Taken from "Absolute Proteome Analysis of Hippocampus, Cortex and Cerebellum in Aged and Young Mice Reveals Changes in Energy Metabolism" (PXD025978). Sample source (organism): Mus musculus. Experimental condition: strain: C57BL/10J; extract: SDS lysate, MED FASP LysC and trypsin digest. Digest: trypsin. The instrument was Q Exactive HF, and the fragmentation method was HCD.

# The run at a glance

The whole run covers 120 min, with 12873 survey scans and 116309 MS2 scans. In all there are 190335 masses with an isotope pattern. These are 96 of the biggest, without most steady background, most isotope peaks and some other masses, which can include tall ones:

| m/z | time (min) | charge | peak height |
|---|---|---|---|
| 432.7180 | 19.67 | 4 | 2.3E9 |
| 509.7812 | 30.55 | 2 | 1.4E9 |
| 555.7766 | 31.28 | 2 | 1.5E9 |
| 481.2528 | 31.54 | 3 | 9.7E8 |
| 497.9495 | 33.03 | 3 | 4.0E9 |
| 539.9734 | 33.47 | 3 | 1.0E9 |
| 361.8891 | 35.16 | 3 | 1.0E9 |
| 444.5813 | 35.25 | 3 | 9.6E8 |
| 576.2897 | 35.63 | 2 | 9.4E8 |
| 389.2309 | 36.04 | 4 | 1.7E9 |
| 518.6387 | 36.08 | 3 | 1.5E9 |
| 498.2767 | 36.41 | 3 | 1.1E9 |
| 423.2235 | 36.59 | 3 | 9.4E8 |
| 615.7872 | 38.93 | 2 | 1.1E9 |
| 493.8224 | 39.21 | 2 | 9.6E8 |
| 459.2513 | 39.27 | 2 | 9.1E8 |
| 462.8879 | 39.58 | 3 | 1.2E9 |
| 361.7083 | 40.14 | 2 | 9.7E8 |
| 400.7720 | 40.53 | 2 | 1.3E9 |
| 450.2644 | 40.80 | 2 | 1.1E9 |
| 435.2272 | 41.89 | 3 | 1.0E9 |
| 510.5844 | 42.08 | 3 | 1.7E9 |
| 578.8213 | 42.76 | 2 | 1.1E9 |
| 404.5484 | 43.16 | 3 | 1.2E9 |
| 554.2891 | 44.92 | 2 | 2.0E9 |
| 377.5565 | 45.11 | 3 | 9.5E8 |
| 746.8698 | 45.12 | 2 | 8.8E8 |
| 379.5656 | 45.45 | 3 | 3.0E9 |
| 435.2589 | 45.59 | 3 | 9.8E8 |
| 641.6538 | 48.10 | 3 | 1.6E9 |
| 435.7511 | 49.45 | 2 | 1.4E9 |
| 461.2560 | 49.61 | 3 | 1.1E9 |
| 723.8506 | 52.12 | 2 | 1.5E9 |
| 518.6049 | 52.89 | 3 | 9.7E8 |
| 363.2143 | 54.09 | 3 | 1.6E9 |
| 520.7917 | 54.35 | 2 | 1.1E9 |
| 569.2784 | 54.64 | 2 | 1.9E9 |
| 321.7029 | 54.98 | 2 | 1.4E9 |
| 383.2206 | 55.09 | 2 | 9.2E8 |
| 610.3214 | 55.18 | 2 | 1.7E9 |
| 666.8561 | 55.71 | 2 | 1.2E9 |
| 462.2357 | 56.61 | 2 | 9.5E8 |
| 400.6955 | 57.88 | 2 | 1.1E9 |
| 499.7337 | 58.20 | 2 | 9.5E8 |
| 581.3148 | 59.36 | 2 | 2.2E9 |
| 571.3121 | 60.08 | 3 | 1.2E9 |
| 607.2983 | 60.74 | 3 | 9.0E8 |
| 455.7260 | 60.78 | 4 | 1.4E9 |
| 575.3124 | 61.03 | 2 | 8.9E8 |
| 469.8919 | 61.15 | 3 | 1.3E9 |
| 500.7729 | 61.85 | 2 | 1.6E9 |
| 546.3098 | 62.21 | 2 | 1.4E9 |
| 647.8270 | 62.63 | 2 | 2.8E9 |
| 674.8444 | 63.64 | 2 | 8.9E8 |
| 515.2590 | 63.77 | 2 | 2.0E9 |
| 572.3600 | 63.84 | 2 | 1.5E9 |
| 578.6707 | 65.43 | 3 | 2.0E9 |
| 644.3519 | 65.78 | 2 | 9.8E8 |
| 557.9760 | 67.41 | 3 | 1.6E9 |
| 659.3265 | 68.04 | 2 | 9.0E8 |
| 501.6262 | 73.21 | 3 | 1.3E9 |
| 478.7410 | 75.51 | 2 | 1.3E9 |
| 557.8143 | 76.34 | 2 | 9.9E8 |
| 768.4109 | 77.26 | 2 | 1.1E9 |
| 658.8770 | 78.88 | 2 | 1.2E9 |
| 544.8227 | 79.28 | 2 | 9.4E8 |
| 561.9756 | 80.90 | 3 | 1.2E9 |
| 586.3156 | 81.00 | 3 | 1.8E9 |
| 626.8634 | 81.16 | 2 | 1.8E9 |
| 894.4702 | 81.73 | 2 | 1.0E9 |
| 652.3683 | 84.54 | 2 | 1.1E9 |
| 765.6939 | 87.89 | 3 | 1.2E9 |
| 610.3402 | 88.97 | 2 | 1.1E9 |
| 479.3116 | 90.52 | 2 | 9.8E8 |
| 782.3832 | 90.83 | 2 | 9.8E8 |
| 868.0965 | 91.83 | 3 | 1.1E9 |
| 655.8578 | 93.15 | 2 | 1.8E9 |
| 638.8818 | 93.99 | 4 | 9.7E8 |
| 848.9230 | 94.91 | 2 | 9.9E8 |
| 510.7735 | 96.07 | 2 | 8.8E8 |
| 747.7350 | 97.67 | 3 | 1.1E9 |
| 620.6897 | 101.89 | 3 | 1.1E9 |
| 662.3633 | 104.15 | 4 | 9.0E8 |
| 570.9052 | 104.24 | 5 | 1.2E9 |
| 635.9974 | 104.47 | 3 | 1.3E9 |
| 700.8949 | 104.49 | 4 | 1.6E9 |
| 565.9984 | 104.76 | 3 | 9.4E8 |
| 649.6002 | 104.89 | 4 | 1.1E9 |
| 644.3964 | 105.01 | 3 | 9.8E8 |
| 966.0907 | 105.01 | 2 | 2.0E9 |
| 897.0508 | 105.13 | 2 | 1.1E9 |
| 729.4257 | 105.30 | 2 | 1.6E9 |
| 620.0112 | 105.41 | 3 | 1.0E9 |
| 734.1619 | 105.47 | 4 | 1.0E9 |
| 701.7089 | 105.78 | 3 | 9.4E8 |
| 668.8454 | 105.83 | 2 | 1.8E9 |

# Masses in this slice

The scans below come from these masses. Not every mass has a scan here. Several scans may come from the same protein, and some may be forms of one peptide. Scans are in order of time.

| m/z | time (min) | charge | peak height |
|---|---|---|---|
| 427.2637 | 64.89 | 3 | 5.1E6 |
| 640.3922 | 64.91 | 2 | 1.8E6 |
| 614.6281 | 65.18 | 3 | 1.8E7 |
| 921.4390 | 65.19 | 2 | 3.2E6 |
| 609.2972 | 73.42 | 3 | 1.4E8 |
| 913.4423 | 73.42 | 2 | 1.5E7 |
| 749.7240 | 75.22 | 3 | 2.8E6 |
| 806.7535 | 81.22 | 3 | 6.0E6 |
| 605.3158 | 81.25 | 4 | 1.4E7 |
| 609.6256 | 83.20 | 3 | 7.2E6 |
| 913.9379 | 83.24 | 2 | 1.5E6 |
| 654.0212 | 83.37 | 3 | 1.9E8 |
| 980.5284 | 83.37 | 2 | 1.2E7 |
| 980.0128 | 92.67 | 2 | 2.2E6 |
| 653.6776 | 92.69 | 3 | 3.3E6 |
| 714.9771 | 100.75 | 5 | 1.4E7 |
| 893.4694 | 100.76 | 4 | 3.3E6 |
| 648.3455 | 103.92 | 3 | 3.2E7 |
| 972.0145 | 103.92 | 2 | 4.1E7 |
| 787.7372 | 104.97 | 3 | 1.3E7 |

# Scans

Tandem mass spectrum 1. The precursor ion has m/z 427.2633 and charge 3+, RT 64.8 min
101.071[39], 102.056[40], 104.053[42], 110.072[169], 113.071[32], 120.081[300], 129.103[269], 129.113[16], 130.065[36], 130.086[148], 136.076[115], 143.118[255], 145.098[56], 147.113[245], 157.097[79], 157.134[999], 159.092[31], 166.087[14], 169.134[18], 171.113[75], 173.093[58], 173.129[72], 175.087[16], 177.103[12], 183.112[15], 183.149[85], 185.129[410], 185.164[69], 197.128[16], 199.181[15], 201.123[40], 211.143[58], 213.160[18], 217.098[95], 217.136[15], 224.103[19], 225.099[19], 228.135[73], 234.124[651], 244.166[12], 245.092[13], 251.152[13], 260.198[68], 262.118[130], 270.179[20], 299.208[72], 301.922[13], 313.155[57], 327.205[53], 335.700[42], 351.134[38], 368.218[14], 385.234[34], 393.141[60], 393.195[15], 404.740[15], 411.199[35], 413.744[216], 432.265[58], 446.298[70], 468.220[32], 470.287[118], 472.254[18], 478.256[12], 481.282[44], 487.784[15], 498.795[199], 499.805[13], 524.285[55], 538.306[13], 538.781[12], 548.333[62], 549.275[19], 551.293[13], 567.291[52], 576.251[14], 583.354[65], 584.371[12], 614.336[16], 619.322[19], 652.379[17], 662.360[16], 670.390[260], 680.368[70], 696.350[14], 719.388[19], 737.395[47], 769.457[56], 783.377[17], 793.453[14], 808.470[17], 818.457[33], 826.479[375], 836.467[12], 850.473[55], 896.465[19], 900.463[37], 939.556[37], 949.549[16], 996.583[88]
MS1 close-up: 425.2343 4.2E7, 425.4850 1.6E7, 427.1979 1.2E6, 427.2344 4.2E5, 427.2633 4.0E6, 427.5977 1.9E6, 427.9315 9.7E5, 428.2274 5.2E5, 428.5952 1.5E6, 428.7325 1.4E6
Leading candidate: ALVGLGVSHSVLK [0.99]
Protein: Cytochrome b-c1 complex subunit 2, mitochondrial (Uqcrc2, Q9DB77)
Assignments:
110.072 → imm. H
129.103 → y1-H2O
130.086 → y1-NH3
143.118 → int. GL-CO
147.113 → y1
157.097 → int. VG
157.134 → a2
171.113 → int. GL
185.129 → b2
185.164 → int. LV-CO
213.160 → int. LV
225.099 → int. SH
228.135 → int. GLG
260.198 → y2
270.179 → int. LVG
327.205 → int. VGLG
335.700 → y6²⁺
385.234 → y7²⁺
404.740 → y8-H2O²⁺
411.199 → int. VSHS
413.744 → y8²⁺
446.298 → y4
470.287 → y9²⁺
498.795 → y10²⁺
548.333 → y11²⁺
583.354 → y5
652.379 → y6-H2O
670.390 → y6
769.457 → y7
808.470 → y8-H2O
826.479 → y8
939.556 → y9
996.583 → y10

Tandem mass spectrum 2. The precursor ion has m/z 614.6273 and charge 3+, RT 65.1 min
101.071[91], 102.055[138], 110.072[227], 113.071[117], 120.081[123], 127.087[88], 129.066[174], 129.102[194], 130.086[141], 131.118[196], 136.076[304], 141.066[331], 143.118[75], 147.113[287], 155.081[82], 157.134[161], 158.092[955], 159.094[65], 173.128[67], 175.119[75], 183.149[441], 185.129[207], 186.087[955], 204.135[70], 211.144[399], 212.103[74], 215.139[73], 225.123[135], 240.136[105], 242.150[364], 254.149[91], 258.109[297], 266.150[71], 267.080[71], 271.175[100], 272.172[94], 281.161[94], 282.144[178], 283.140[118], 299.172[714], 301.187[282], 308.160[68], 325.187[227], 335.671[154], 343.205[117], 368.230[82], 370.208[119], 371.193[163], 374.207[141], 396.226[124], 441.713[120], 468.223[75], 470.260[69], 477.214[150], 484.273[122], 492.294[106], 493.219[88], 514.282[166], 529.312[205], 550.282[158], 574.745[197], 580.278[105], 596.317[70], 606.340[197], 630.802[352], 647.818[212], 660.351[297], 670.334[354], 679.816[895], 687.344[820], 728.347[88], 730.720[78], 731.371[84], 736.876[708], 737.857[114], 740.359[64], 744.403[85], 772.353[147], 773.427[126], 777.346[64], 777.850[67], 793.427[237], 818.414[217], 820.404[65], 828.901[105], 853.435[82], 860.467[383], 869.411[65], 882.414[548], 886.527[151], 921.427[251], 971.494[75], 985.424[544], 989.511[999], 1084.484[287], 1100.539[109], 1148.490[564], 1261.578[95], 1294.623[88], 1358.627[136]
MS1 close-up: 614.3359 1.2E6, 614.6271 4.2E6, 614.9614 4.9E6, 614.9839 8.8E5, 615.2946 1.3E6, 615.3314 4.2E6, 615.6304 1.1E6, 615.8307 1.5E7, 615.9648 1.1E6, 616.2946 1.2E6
Leading candidate: NALANPLYCPDYRM(ox)GK [0.99]
Protein: Cytochrome b-c1 complex subunit 2, mitochondrial (Uqcrc2, Q9DB77)
Assignments:
129.102 → y1-H2O
130.086 → y1-NH3
136.076 → imm. Y
147.113 → y1
158.092 → a2
159.094 → a2+i
186.087 → b2
204.135 → y2
271.175 → a3
281.161 → b3-H2O
282.144 → b3-NH3
283.140 → int. ANP
299.172 → b3
325.187 → int. NPL
335.671 → y5²⁺
370.208 → b4
374.207 → int. PLY
396.226 → int. LANP
441.713 → y7²⁺
477.214 → int. PLYC
493.219 → y8²⁺
574.745 → y9²⁺
606.340 → y5-CH4SO
647.818 → y11-CH4SO²⁺
670.334 → y5
679.816 → y11²⁺
740.359 → y13-CH4SO²⁺
772.353 → y13²⁺
818.414 → y7-CH4SO
828.901 → y14²⁺
882.414 → y7
921.427 → y8-CH4SO
985.424 → y8
1084.484 → y9-CH4SO
1148.490 → y9
1261.578 → y10
1294.623 → y11-CH4SO
1358.627 → y11

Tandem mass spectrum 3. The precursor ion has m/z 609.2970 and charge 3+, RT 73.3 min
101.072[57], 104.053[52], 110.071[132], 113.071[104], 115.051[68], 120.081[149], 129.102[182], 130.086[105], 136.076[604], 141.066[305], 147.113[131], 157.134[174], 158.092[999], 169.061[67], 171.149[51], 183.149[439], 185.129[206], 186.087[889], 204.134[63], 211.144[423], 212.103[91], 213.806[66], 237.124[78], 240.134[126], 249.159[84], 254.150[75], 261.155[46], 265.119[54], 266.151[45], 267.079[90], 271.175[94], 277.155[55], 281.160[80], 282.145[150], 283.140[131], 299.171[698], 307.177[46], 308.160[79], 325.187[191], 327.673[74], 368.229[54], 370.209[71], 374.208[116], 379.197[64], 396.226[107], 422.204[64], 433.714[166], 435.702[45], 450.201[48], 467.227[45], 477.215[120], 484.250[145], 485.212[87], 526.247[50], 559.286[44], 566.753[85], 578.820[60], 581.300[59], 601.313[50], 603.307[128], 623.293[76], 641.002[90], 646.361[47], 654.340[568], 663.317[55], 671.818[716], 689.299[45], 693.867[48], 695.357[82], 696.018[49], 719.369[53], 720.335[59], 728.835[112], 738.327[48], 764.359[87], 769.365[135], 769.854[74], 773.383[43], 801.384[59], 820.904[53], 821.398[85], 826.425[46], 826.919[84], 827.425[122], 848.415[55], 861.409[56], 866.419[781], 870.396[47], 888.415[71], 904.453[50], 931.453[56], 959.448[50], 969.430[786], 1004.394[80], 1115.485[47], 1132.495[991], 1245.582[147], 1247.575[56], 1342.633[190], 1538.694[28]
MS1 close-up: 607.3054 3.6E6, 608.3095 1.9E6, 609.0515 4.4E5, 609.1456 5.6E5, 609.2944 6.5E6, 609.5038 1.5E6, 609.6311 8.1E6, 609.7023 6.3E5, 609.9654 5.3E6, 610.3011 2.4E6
Compared with scan 2, this peptide measures about 15.99 Da lighter. Recurring here: that scan's b2, b3, b4, y1 and y2. Shifted by that mass, divided by the ion's charge: that scan's y5 to 654.340, y5²⁺ to 327.673, y7 to 866.419, y7²⁺ to 433.714, y8 to 969.430.
Leading candidate: NALANPLYCPDYRMGK [0.99]
Protein: Cytochrome b-c1 complex subunit 2, mitochondrial (Uqcrc2, Q9DB77)
Assignments:
104.053 → imm. M
129.102 → y1-H2O
130.086 → y1-NH3
136.076 → imm. Y
147.113 → y1
157.134 → int. AL-CO
158.092 → a2
169.061 → b2-NH3
183.149 → int. PL-CO
185.129 → int. AL
186.087 → b2
204.134 → y2
211.144 → int. PL
212.103 → int. NP
249.159 → int. LY-CO
267.079 → int. YC
271.175 → a3
277.155 → int. LY
281.160 → b3-H2O
282.145 → b3-NH3
283.140 → int. ANP
299.171 → b3
325.187 → int. NPL
327.673 → y5²⁺
370.209 → b4
374.208 → int. PLY
396.226 → int. LANP
433.714 → y7²⁺
467.227 → b5-NH3
477.215 → int. PLYC
484.250 → b5
566.753 → y9²⁺
581.300 → b6
623.293 → y10²⁺
654.340 → y5
671.818 → y11²⁺
689.299 → int. PLYCPD
728.835 → y12²⁺
764.359 → y13²⁺
769.365 → y6
820.904 → y14²⁺
821.398 → y14²⁺+i
848.415 → y7-H2O
866.419 → y7
969.430 → y8
1132.495 → y9
1245.582 → y10
1342.633 → y11

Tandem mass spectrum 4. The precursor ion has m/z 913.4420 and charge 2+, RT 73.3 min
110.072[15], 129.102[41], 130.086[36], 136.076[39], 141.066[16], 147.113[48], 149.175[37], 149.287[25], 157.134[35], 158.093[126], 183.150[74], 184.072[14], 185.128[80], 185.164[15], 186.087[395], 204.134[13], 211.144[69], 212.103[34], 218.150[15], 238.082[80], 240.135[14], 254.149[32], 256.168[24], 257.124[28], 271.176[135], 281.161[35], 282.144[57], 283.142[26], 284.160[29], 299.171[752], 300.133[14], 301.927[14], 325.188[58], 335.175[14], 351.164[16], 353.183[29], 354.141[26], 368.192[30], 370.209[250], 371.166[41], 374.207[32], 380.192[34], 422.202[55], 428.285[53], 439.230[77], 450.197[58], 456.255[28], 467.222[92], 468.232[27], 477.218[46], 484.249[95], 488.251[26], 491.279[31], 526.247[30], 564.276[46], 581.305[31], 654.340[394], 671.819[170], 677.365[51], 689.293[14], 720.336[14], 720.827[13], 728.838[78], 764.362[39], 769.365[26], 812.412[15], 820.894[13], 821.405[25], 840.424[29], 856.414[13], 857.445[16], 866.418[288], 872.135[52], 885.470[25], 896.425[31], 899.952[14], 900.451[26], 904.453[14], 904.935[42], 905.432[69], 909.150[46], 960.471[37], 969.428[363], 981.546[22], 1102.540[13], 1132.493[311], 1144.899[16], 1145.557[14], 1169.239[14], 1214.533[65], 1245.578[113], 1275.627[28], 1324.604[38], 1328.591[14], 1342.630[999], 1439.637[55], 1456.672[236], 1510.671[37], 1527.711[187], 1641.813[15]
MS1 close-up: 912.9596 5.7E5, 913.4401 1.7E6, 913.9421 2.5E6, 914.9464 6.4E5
The same neutral mass as scan 3, in a different charge state and at about the same time. Shared peaks include scan 3's y8, y9, y10, y11, y11²⁺, y12²⁺, y13²⁺ and y14²⁺.
Leading candidate: NALANPLYCPDYRMGK [0.99]
Protein: Cytochrome b-c1 complex subunit 2, mitochondrial (Uqcrc2, Q9DB77)
Assignments:
129.102 → y1-H2O
130.086 → y1-NH3
136.076 → imm. Y
147.113 → y1
157.134 → int. AL-CO
158.093 → a2
183.150 → int. PL-CO
185.128 → int. AL
186.087 → b2
204.134 → y2
211.144 → int. PL
212.103 → int. NP
256.168 → int. ALA
271.176 → a3
281.161 → b3-H2O
282.144 → b3-NH3
283.142 → int. ANP
299.171 → b3
325.188 → int. NPL
335.175 → y3
353.183 → b4-NH3
370.209 → b4
374.207 → int. PLY
456.255 → a5
467.222 → b5-NH3
477.218 → int. PLYC
484.249 → b5
488.251 → int. NPLY
491.279 → y4
564.276 → b6-NH3
581.305 → b6
654.340 → y5
671.819 → y11²⁺
677.365 → b7-NH3
689.293 → int. PLYCPD
728.838 → y12²⁺
764.362 → y13²⁺
769.365 → y6
820.894 → y14²⁺
840.424 → b8-NH3
856.414 → y15²⁺
857.445 → b8
866.418 → y7
904.935 → precursor-NH3²⁺
905.432 → precursor-NH3²⁺+i
969.428 → y8
1132.493 → y9
1245.578 → y10
1342.630 → y11
1439.637 → y12-NH3
1456.672 → y12
1510.671 → y13-NH3
1527.711 → y13

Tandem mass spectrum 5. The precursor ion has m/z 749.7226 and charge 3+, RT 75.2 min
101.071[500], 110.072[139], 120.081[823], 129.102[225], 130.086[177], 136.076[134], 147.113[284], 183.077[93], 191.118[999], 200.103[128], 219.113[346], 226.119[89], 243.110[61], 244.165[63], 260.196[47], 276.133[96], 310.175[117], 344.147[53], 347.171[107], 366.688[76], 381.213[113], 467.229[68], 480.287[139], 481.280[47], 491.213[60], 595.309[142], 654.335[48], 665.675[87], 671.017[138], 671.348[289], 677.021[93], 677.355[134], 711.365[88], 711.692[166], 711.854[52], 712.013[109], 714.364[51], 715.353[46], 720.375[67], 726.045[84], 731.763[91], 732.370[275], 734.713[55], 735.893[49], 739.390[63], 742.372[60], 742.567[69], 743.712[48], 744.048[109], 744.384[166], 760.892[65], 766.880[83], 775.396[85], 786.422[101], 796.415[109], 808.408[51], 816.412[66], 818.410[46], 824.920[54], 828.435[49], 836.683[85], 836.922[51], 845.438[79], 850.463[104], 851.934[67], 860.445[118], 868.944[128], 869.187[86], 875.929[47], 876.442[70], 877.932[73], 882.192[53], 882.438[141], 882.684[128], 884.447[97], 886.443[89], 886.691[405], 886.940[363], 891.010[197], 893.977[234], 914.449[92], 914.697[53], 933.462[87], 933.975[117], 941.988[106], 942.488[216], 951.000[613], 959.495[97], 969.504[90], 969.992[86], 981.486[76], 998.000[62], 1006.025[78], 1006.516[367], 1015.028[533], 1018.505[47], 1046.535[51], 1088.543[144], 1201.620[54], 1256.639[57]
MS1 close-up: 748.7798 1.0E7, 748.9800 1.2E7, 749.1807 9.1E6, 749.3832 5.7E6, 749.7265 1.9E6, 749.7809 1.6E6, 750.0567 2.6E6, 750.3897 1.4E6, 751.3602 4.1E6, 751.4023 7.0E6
Leading candidate: AFQNSQTRIIENLHDVAYK [0.99]
Protein: Cytochrome b-c1 complex subunit 2, mitochondrial (Uqcrc2, Q9DB77)
Assignments:
101.071 → imm. Q
110.072 → imm. H
120.081 → imm. F
129.102 → y1-H2O
130.086 → y1-NH3
136.076 → imm. Y
147.113 → y1
191.118 → a2
219.113 → b2
243.110 → int. QN
276.133 → int. FQ
310.175 → y2
347.171 → b3
366.688 → y6²⁺
381.213 → y3
467.229 → b8²⁺
480.287 → y4
595.309 → y5
677.021 → y17³⁺
677.355 → y17³⁺+i
714.364 → y6-H2O
715.353 → y6-NH3
726.045 → y18³⁺
732.370 → y6
743.712 → precursor-H2O³⁺
744.048 → precursor-NH3³⁺
744.384 → precursor-NH3³⁺+i
786.422 → y13²⁺
818.410 → b14-NH3²⁺
828.435 → y7-NH3
845.438 → y7
850.463 → y14²⁺
875.929 → b15-NH3²⁺
884.447 → b15²⁺
893.977 → y15²⁺
933.462 → b8
933.975 → b16²⁺
941.988 → y16-H2O²⁺
942.488 → y16-NH3²⁺
951.000 → y16²⁺
959.495 → y8
969.504 → b17²⁺
1006.025 → y17-H2O²⁺
1006.516 → y17-NH3²⁺
1015.028 → y17²⁺
1046.535 → b9
1088.543 → y9
1201.620 → y10

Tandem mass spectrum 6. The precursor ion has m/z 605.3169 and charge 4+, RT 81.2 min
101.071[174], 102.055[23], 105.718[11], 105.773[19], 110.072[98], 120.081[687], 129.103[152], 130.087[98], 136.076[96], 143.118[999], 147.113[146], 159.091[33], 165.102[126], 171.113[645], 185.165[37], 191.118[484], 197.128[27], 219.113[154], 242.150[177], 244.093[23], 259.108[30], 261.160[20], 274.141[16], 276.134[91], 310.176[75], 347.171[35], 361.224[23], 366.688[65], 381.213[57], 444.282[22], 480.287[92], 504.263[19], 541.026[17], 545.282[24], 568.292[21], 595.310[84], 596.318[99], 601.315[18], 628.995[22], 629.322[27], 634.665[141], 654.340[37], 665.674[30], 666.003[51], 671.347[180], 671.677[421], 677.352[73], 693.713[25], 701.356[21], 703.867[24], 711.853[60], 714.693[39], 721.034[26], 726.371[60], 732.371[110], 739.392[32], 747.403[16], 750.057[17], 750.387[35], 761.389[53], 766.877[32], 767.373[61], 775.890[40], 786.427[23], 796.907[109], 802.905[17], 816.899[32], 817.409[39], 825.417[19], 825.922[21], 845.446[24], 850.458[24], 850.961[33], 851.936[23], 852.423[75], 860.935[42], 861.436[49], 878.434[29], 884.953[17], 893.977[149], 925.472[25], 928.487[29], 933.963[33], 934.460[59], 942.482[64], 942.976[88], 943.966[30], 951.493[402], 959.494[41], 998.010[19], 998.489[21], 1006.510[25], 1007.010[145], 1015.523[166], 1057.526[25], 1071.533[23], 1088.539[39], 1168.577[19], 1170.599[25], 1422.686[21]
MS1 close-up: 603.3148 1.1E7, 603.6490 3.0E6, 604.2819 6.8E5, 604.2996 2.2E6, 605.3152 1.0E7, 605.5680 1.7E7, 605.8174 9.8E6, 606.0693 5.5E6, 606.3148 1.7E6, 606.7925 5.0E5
Against scan 5, this peptide measures about 171.09 Da heavier. The peaks in common include that scan's y6, y6²⁺, y7, y8, y9, y13²⁺, y14²⁺ and y15²⁺.
Leading candidate: AVAFQN(deam)SQTRIIENLHDVAYK [0.98]
Protein: Cytochrome b-c1 complex subunit 2, mitochondrial (Uqcrc2, Q9DB77)
Assignments:
101.071 → imm. Q
102.055 → imm. E
110.072 → imm. H
120.081 → imm. F
129.103 → y1-H2O
130.087 → y1-NH3
136.076 → imm. Y
143.118 → a2
147.113 → y1
171.113 → b2
191.118 → int. AF-CO
219.113 → int. AF
242.150 → b3
244.093 → int. QN(deam)
276.134 → int. FQ
310.176 → y2
347.171 → int. AFQ
366.688 → y6²⁺
381.213 → y3
480.287 → y4
595.310 → y5
596.318 → y15³⁺
601.315 → y10²⁺
634.665 → y16³⁺
677.352 → y17³⁺
726.371 → y18³⁺
732.371 → y6
750.057 → y19³⁺
750.387 → y19³⁺+i
786.427 → y13²⁺
845.446 → y7
850.458 → y14²⁺
850.961 → y14²⁺+i
893.977 → y15²⁺
942.976 → y16-NH3²⁺
951.493 → y16²⁺
959.494 → y8
1006.510 → y17-H2O²⁺
1007.010 → y17-NH3²⁺
1015.523 → y17²⁺
1088.539 → y9

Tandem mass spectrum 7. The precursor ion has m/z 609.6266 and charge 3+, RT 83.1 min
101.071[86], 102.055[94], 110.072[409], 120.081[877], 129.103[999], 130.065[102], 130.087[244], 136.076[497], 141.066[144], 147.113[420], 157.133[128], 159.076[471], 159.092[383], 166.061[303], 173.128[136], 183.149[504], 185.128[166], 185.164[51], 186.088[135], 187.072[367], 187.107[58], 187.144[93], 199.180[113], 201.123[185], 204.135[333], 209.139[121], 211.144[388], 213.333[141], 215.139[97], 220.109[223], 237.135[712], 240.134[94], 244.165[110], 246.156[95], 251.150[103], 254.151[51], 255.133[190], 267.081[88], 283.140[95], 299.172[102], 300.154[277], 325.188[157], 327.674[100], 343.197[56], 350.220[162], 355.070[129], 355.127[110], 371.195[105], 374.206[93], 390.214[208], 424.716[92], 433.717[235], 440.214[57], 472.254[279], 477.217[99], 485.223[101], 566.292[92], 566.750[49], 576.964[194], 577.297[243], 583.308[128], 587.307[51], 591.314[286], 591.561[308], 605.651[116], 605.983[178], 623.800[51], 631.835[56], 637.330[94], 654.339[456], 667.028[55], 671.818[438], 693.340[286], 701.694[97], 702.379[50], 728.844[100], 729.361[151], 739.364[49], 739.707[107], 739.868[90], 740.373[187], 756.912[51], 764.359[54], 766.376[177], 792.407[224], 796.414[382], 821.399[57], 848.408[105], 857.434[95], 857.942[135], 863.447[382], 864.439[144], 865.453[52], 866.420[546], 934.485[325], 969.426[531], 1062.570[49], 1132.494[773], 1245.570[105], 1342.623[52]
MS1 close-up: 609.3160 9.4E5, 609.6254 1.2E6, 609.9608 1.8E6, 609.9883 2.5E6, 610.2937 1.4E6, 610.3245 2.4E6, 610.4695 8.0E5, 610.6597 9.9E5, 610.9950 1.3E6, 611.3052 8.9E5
Relative to scan 4, this peptide measures about 0.99 Da heavier. Shared peaks include that scan's y7, y8, y9, y10, y11, y11²⁺, y12²⁺ and y13²⁺. Moved by the same mass: scan 4's b2 to 187.072, b3 to 300.154, b4 to 371.195.
Leading candidate: N(deam)ALANPLYCPDYRMGK [0.95]
Protein: Cytochrome b-c1 complex subunit 2, mitochondrial (Uqcrc2, Q9DB77)
Assignments:
129.103 → y1-H2O
130.087 → y1-NH3
136.076 → imm. Y
147.113 → y1
159.076 → a2
187.072 → b2
187.107 → y2-NH3
204.135 → y2
283.140 → int. ANP
299.172 → int. LAN
300.154 → b3
325.188 → int. NPL
327.674 → y5²⁺
343.197 → a4
371.195 → b4
374.206 → int. PLY
433.717 → y7²⁺
477.217 → int. PLYC
485.223 → y8²⁺
566.750 → y9²⁺
654.339 → y5
671.818 → y11²⁺
728.844 → y12²⁺
764.359 → y13²⁺
848.408 → y7-H2O
866.420 → y7
969.426 → y8
1132.494 → y9
1245.570 → y10
1342.623 → y11

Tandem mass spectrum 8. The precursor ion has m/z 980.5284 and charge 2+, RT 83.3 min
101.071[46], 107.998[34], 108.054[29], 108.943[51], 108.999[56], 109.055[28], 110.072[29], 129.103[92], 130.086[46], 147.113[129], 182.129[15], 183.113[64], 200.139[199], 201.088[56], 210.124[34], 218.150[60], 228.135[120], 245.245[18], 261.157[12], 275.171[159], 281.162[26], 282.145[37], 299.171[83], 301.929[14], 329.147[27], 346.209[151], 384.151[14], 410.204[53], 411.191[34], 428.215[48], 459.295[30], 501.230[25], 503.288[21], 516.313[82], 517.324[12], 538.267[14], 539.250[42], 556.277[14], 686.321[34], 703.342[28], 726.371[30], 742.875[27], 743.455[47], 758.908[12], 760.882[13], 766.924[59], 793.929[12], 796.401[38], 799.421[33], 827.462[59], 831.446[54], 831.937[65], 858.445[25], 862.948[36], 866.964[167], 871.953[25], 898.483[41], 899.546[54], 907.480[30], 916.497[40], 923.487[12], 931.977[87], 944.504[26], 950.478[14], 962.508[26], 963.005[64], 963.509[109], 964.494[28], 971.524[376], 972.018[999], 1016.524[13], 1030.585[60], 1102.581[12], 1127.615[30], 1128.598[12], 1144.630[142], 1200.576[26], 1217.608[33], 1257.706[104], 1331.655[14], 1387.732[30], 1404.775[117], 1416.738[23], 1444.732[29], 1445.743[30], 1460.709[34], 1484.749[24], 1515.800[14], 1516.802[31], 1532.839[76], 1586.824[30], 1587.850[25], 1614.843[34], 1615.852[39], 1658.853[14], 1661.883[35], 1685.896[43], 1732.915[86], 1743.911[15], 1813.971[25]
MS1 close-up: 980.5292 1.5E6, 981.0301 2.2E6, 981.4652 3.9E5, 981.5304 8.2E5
Leading candidate: QVAEQFLNMRGGLGLAGAK [0.99]
Protein: Cytochrome b-c1 complex subunit 2, mitochondrial (Uqcrc2, Q9DB77)
Assignments:
101.071 → a1
129.103 → y1-H2O
130.086 → y1-NH3
147.113 → y1
200.139 → a2
201.088 → int. AE
210.124 → b2-H2O
218.150 → y2
228.135 → b2
275.171 → y3
281.162 → b3-H2O
282.145 → b3-NH3
299.171 → b3
329.147 → int. AEQ
346.209 → y4
410.204 → b4-H2O
411.191 → b4-NH3
428.215 → b4
459.295 → y5
516.313 → y6
538.267 → b5-H2O
539.250 → b5-NH3
556.277 → b5
686.321 → b6-NH3
703.342 → b6
742.875 → b14-NH3²⁺
766.924 → y15²⁺
799.421 → b15-NH3²⁺
831.446 → y16²⁺
858.445 → y17-NH3²⁺
862.948 → b17-H2O²⁺
866.964 → y17²⁺
871.953 → b17²⁺
899.546 → y10
907.480 → b18²⁺
916.497 → y18²⁺
971.524 → precursor-H2O²⁺
972.018 → precursor-NH3²⁺
1030.585 → y11
1127.615 → y12-NH3
1144.630 → y12
1200.576 → b10-NH3
1217.608 → b10
1257.706 → y13
1331.655 → b12
1404.775 → y14
1416.738 → a13
1444.732 → b13
1445.743 → b13+i
1484.749 → b14-NH3
1515.800 → y15-NH3
1532.839 → y15
1614.843 → b15
1615.852 → b15+i
1661.883 → y16
1685.896 → b16
1732.915 → y17

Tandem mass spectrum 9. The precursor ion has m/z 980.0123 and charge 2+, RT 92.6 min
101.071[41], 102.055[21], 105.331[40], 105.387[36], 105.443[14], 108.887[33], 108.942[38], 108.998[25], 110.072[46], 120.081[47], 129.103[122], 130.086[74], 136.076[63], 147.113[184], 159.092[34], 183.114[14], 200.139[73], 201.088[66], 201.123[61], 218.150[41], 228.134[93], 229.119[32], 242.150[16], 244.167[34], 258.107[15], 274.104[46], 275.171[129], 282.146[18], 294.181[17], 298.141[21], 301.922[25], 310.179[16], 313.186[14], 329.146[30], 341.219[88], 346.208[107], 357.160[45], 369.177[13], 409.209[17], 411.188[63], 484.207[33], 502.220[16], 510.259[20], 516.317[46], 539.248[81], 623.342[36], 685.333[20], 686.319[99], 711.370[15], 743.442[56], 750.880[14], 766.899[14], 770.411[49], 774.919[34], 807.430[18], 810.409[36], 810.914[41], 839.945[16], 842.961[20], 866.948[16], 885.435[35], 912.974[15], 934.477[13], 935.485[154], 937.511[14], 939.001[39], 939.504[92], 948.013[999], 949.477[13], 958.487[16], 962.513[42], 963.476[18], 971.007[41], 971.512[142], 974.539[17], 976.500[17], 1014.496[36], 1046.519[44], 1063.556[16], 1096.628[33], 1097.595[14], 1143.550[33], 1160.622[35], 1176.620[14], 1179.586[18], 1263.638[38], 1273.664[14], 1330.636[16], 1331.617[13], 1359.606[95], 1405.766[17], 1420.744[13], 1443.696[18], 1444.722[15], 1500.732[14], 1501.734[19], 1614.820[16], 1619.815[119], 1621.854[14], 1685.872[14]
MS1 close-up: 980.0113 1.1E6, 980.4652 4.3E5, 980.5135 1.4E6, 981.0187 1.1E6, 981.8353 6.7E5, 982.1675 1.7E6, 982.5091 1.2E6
Relative to scan 8, the neutral mass is about 1.03 Da lighter. The peaks in common include that scan's y1, y2, y3, y4 and y6. Moved by the same mass: that scan's b12 to 1330.636, b13 to 1443.696.
Leading candidate: (pyro)-QVAEQFLNM(ox)RGGLGLAGAK [0.99]
Protein: Cytochrome b-c1 complex subunit 2, mitochondrial (Uqcrc2, Q9DB77)
Assignments:
101.071 → imm. Q
102.055 → imm. E
120.081 → imm. F
129.103 → y1-H2O
130.086 → y1-NH3
147.113 → y1
183.114 → a2
200.139 → y2-H2O
201.123 → y2-NH3
218.150 → y2
228.134 → int. GGL
242.150 → int. GLA
275.171 → y3
282.146 → b3
313.186 → int. LAGA
329.146 → int. AEQ
341.219 → int. GLGL
346.208 → y4
411.188 → b4
516.317 → y6
539.248 → b5
686.319 → b6
743.442 → y9
774.919 → y15²⁺
948.013 → precursor-CH4SO²⁺
971.007 → precursor-H2O²⁺
971.512 → precursor-NH3²⁺
1096.628 → y12-CH4SO
1160.622 → y12
1330.636 → b12
1443.696 → b13
1500.732 → b14
1501.734 → b14+i

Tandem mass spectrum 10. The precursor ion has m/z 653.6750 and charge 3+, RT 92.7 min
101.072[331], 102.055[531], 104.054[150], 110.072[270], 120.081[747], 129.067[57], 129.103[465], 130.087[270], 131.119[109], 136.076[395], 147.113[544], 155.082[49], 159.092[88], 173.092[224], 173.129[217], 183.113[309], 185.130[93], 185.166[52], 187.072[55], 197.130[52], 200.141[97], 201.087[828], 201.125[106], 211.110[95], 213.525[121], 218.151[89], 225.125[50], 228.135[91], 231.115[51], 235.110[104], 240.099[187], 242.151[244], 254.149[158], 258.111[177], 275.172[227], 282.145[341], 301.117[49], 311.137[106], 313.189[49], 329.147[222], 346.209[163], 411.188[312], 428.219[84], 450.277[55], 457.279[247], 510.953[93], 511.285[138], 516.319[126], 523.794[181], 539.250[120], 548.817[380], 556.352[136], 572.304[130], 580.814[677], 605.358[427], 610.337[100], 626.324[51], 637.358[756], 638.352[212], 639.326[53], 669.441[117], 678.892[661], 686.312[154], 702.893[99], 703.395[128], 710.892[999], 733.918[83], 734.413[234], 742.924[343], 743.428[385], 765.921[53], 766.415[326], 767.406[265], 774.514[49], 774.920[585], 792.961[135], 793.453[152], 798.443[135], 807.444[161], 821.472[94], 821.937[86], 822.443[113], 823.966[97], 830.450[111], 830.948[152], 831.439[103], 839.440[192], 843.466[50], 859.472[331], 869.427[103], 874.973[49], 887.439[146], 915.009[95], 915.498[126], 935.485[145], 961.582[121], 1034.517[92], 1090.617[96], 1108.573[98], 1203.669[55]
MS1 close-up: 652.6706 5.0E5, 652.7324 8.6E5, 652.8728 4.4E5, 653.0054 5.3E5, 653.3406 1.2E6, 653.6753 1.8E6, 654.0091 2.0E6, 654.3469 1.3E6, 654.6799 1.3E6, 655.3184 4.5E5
The same neutral mass as scan 9, at another charge and at about the same time. Recurring here: that scan's b5, b6, y1, y2, y3, y4, y6 and y15²⁺.
Leading candidate: (pyro)-QVAEQFLNM(ox)RGGLGLAGAK [0.99]
Protein: Cytochrome b-c1 complex subunit 2, mitochondrial (Uqcrc2, Q9DB77)
Assignments:
101.072 → imm. Q
102.055 → imm. E
104.054 → imm. M
120.081 → imm. F
129.067 → int. AG
129.103 → y1-H2O
130.087 → y1-NH3
147.113 → y1
173.092 → int. AE-CO
183.113 → a2
185.130 → int. LA
200.141 → y2-H2O
201.087 → int. AE
201.125 → y2-NH3
211.110 → b2
218.151 → y2
228.135 → int. LN
240.099 → int. EQ-H2O
242.151 → int. GLA
254.149 → a3
258.111 → int. EQ
275.172 → y3
282.145 → b3
311.137 → int. AEQ-H2O
313.189 → int. LAGA
329.147 → int. AEQ
346.209 → y4
411.188 → b4
450.277 → y10²⁺
516.319 → y6
523.794 → y11²⁺
539.250 → b5
548.817 → y12-CH4SO²⁺
572.304 → y12-NH3²⁺
580.814 → y12²⁺
605.358 → y13-CH4SO²⁺
637.358 → y13²⁺
678.892 → y14-CH4SO²⁺
686.312 → b6
710.892 → y14²⁺
742.924 → y15-CH4SO²⁺
743.428 → y15-CH4SO²⁺+i
766.415 → y15-NH3²⁺
774.920 → y15²⁺
807.444 → y16-CH4SO²⁺
839.440 → y16²⁺
915.498 → y18-H2O²⁺

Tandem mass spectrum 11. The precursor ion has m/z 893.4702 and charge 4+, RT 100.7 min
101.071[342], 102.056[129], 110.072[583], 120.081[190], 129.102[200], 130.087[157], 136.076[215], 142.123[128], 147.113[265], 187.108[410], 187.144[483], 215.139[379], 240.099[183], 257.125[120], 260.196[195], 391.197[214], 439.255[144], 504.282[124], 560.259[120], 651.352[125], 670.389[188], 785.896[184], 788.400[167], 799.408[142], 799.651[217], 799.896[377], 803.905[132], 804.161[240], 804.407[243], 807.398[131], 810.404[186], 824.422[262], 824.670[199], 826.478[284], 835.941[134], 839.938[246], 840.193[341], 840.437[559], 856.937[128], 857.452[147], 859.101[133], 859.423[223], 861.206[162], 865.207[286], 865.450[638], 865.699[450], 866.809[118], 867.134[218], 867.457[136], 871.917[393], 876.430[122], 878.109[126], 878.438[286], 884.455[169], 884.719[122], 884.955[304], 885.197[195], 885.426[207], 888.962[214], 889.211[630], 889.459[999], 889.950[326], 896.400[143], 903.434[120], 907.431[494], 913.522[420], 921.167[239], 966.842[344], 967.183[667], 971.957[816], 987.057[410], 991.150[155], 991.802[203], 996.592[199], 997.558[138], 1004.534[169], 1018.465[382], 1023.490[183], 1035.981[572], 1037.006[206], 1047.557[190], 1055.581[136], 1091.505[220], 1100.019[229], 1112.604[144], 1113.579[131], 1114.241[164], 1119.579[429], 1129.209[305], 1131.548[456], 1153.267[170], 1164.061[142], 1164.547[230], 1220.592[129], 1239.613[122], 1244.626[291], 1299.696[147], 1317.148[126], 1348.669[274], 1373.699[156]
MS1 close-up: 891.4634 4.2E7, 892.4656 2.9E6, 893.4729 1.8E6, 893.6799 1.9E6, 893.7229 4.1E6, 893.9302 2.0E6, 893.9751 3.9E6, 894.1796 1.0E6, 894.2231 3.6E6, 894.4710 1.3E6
Compared with scan 1, the neutral mass is about 2291.08 Da heavier. The peaks in common include that scan's y1, y2, y6, y8 and y10.
Leading candidate: ITSEELHYFVQNHFTSARMALVGLGVSHSVLK [0.99]
Protein: Cytochrome b-c1 complex subunit 2, mitochondrial (Uqcrc2, Q9DB77)
Assignments:
101.071 → imm. Q
102.056 → imm. E
110.072 → imm. H
120.081 → imm. F
129.102 → y1-H2O
130.087 → y1-NH3
136.076 → imm. Y
147.113 → y1
187.144 → a2
215.139 → b2
260.196 → y2
560.259 → b5
670.389 → y6
799.896 → b13²⁺
810.404 → b7
826.478 → y8
839.938 → y30⁴⁺
840.193 → y30⁴⁺+i
840.437 → y30⁴⁺+2i
859.101 → b22³⁺
866.809 → y24³⁺
878.109 → b23³⁺
878.438 → b23³⁺+i
888.962 → precursor-H2O⁴⁺
889.211 → precursor-NH3⁴⁺
889.459 → precursor-NH3⁴⁺+i
913.522 → y18²⁺
921.167 → y25³⁺
966.842 → y26³⁺
967.183 → y26³⁺+i
987.057 → y19²⁺
996.592 → y10
1004.534 → y27³⁺
1047.557 → y28³⁺
1055.581 → y20²⁺
1112.604 → y21²⁺
1119.579 → y30³⁺
1153.267 → y31³⁺
1299.696 → y24²⁺

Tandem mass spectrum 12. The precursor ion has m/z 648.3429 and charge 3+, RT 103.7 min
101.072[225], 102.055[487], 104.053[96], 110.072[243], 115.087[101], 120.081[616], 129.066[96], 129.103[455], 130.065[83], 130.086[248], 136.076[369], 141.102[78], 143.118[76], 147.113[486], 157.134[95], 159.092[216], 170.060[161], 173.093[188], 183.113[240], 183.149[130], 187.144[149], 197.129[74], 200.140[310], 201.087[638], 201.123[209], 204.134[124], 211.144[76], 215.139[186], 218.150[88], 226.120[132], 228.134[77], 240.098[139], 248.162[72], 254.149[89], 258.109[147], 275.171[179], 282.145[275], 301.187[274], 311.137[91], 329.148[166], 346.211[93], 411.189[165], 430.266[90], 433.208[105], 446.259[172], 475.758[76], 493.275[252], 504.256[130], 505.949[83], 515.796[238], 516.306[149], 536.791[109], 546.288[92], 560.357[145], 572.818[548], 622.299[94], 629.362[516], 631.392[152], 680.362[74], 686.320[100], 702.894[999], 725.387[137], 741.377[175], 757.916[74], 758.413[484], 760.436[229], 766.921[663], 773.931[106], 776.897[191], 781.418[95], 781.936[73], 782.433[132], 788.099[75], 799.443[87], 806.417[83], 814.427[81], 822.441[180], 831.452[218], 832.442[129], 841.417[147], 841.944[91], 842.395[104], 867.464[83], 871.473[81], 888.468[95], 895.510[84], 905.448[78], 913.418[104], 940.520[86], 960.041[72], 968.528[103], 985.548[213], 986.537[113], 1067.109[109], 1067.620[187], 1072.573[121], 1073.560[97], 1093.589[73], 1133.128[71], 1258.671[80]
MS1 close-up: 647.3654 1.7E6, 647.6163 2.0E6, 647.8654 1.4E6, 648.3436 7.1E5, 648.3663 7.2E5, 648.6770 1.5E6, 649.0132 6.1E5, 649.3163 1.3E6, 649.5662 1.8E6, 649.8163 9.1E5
Against scan 10, this peptide measures about 16.00 Da lighter. Recurring here: scan 10's b3, b4, b6, y1, y2, y3, y4 and y6. Shifted by that mass, divided by the ion's charge: scan 10's y11²⁺ to 515.796, y12²⁺ to 572.818, y13²⁺ to 629.362, y14²⁺ to 702.894, y15²⁺ to 766.921.
Leading candidate: (pyro)-QVAEQFLNMRGGLGLAGAK [0.99]
Protein: Cytochrome b-c1 complex subunit 2, mitochondrial (Uqcrc2, Q9DB77)
Assignments:
101.072 → imm. Q
102.055 → imm. E
104.053 → imm. M
120.081 → imm. F
129.103 → y1-H2O
130.086 → y1-NH3
147.113 → y1
183.113 → a2
200.140 → y2-H2O
201.123 → y2-NH3
218.150 → y2
228.134 → int. GGL
254.149 → a3
275.171 → y3
282.145 → b3
311.137 → int. AEQ-H2O
329.148 → int. AEQ
346.211 → y4
411.189 → b4
515.796 → y11²⁺
516.306 → y6
572.818 → y12²⁺
629.362 → y13²⁺
686.320 → b6
702.894 → y14²⁺
758.413 → y15-NH3²⁺
766.921 → y15²⁺
822.441 → y16-H2O²⁺
831.452 → y16²⁺

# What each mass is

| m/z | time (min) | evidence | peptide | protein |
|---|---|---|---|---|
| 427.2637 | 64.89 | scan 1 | ALVGLGVSHSVLK | Uqcrc2 |
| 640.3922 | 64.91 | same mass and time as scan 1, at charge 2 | ALVGLGVSHSVLK | Uqcrc2 |
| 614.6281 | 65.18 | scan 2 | NALANPLYCPDYRM(ox)GK | Uqcrc2 |
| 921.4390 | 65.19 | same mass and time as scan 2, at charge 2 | NALANPLYCPDYRM(ox)GK | Uqcrc2 |
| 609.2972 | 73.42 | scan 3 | NALANPLYCPDYRMGK | Uqcrc2 |
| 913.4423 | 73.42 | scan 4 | NALANPLYCPDYRMGK | Uqcrc2 |
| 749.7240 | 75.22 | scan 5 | AFQNSQTRIIENLHDVAYK | Uqcrc2 |
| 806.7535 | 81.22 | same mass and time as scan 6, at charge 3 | AVAFQN(deam)SQTRIIENLHDVAYK | Uqcrc2 |
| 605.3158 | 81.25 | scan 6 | AVAFQN(deam)SQTRIIENLHDVAYK | Uqcrc2 |
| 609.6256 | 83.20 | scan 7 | N(deam)ALANPLYCPDYRMGK | Uqcrc2 |
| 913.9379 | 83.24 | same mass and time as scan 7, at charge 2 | N(deam)ALANPLYCPDYRMGK | Uqcrc2 |
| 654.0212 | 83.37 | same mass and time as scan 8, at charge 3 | QVAEQFLNMRGGLGLAGAK | Uqcrc2 |
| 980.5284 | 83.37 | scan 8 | QVAEQFLNMRGGLGLAGAK | Uqcrc2 |
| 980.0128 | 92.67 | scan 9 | (pyro)-QVAEQFLNM(ox)RGGLGLAGAK | Uqcrc2 |
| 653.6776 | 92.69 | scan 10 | (pyro)-QVAEQFLNM(ox)RGGLGLAGAK | Uqcrc2 |
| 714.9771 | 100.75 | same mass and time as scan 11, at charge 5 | ITSEELHYFVQNHFTSARMALVGLGVSHSVLK | Uqcrc2 |
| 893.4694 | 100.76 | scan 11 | ITSEELHYFVQNHFTSARMALVGLGVSHSVLK | Uqcrc2 |
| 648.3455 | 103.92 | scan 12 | (pyro)-QVAEQFLNMRGGLGLAGAK | Uqcrc2 |
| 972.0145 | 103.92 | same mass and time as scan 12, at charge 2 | (pyro)-QVAEQFLNMRGGLGLAGAK | Uqcrc2 |
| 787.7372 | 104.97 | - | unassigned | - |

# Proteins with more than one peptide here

- Scans 1, 2, 3, 4, 5, 6, 7, 8, 9, 10, 11 and 12: 6 peptides of Cytochrome b-c1 complex subunit 2, mitochondrial (Uqcrc2, Q9DB77). These scans cover residues 163-250 of its 453 residues.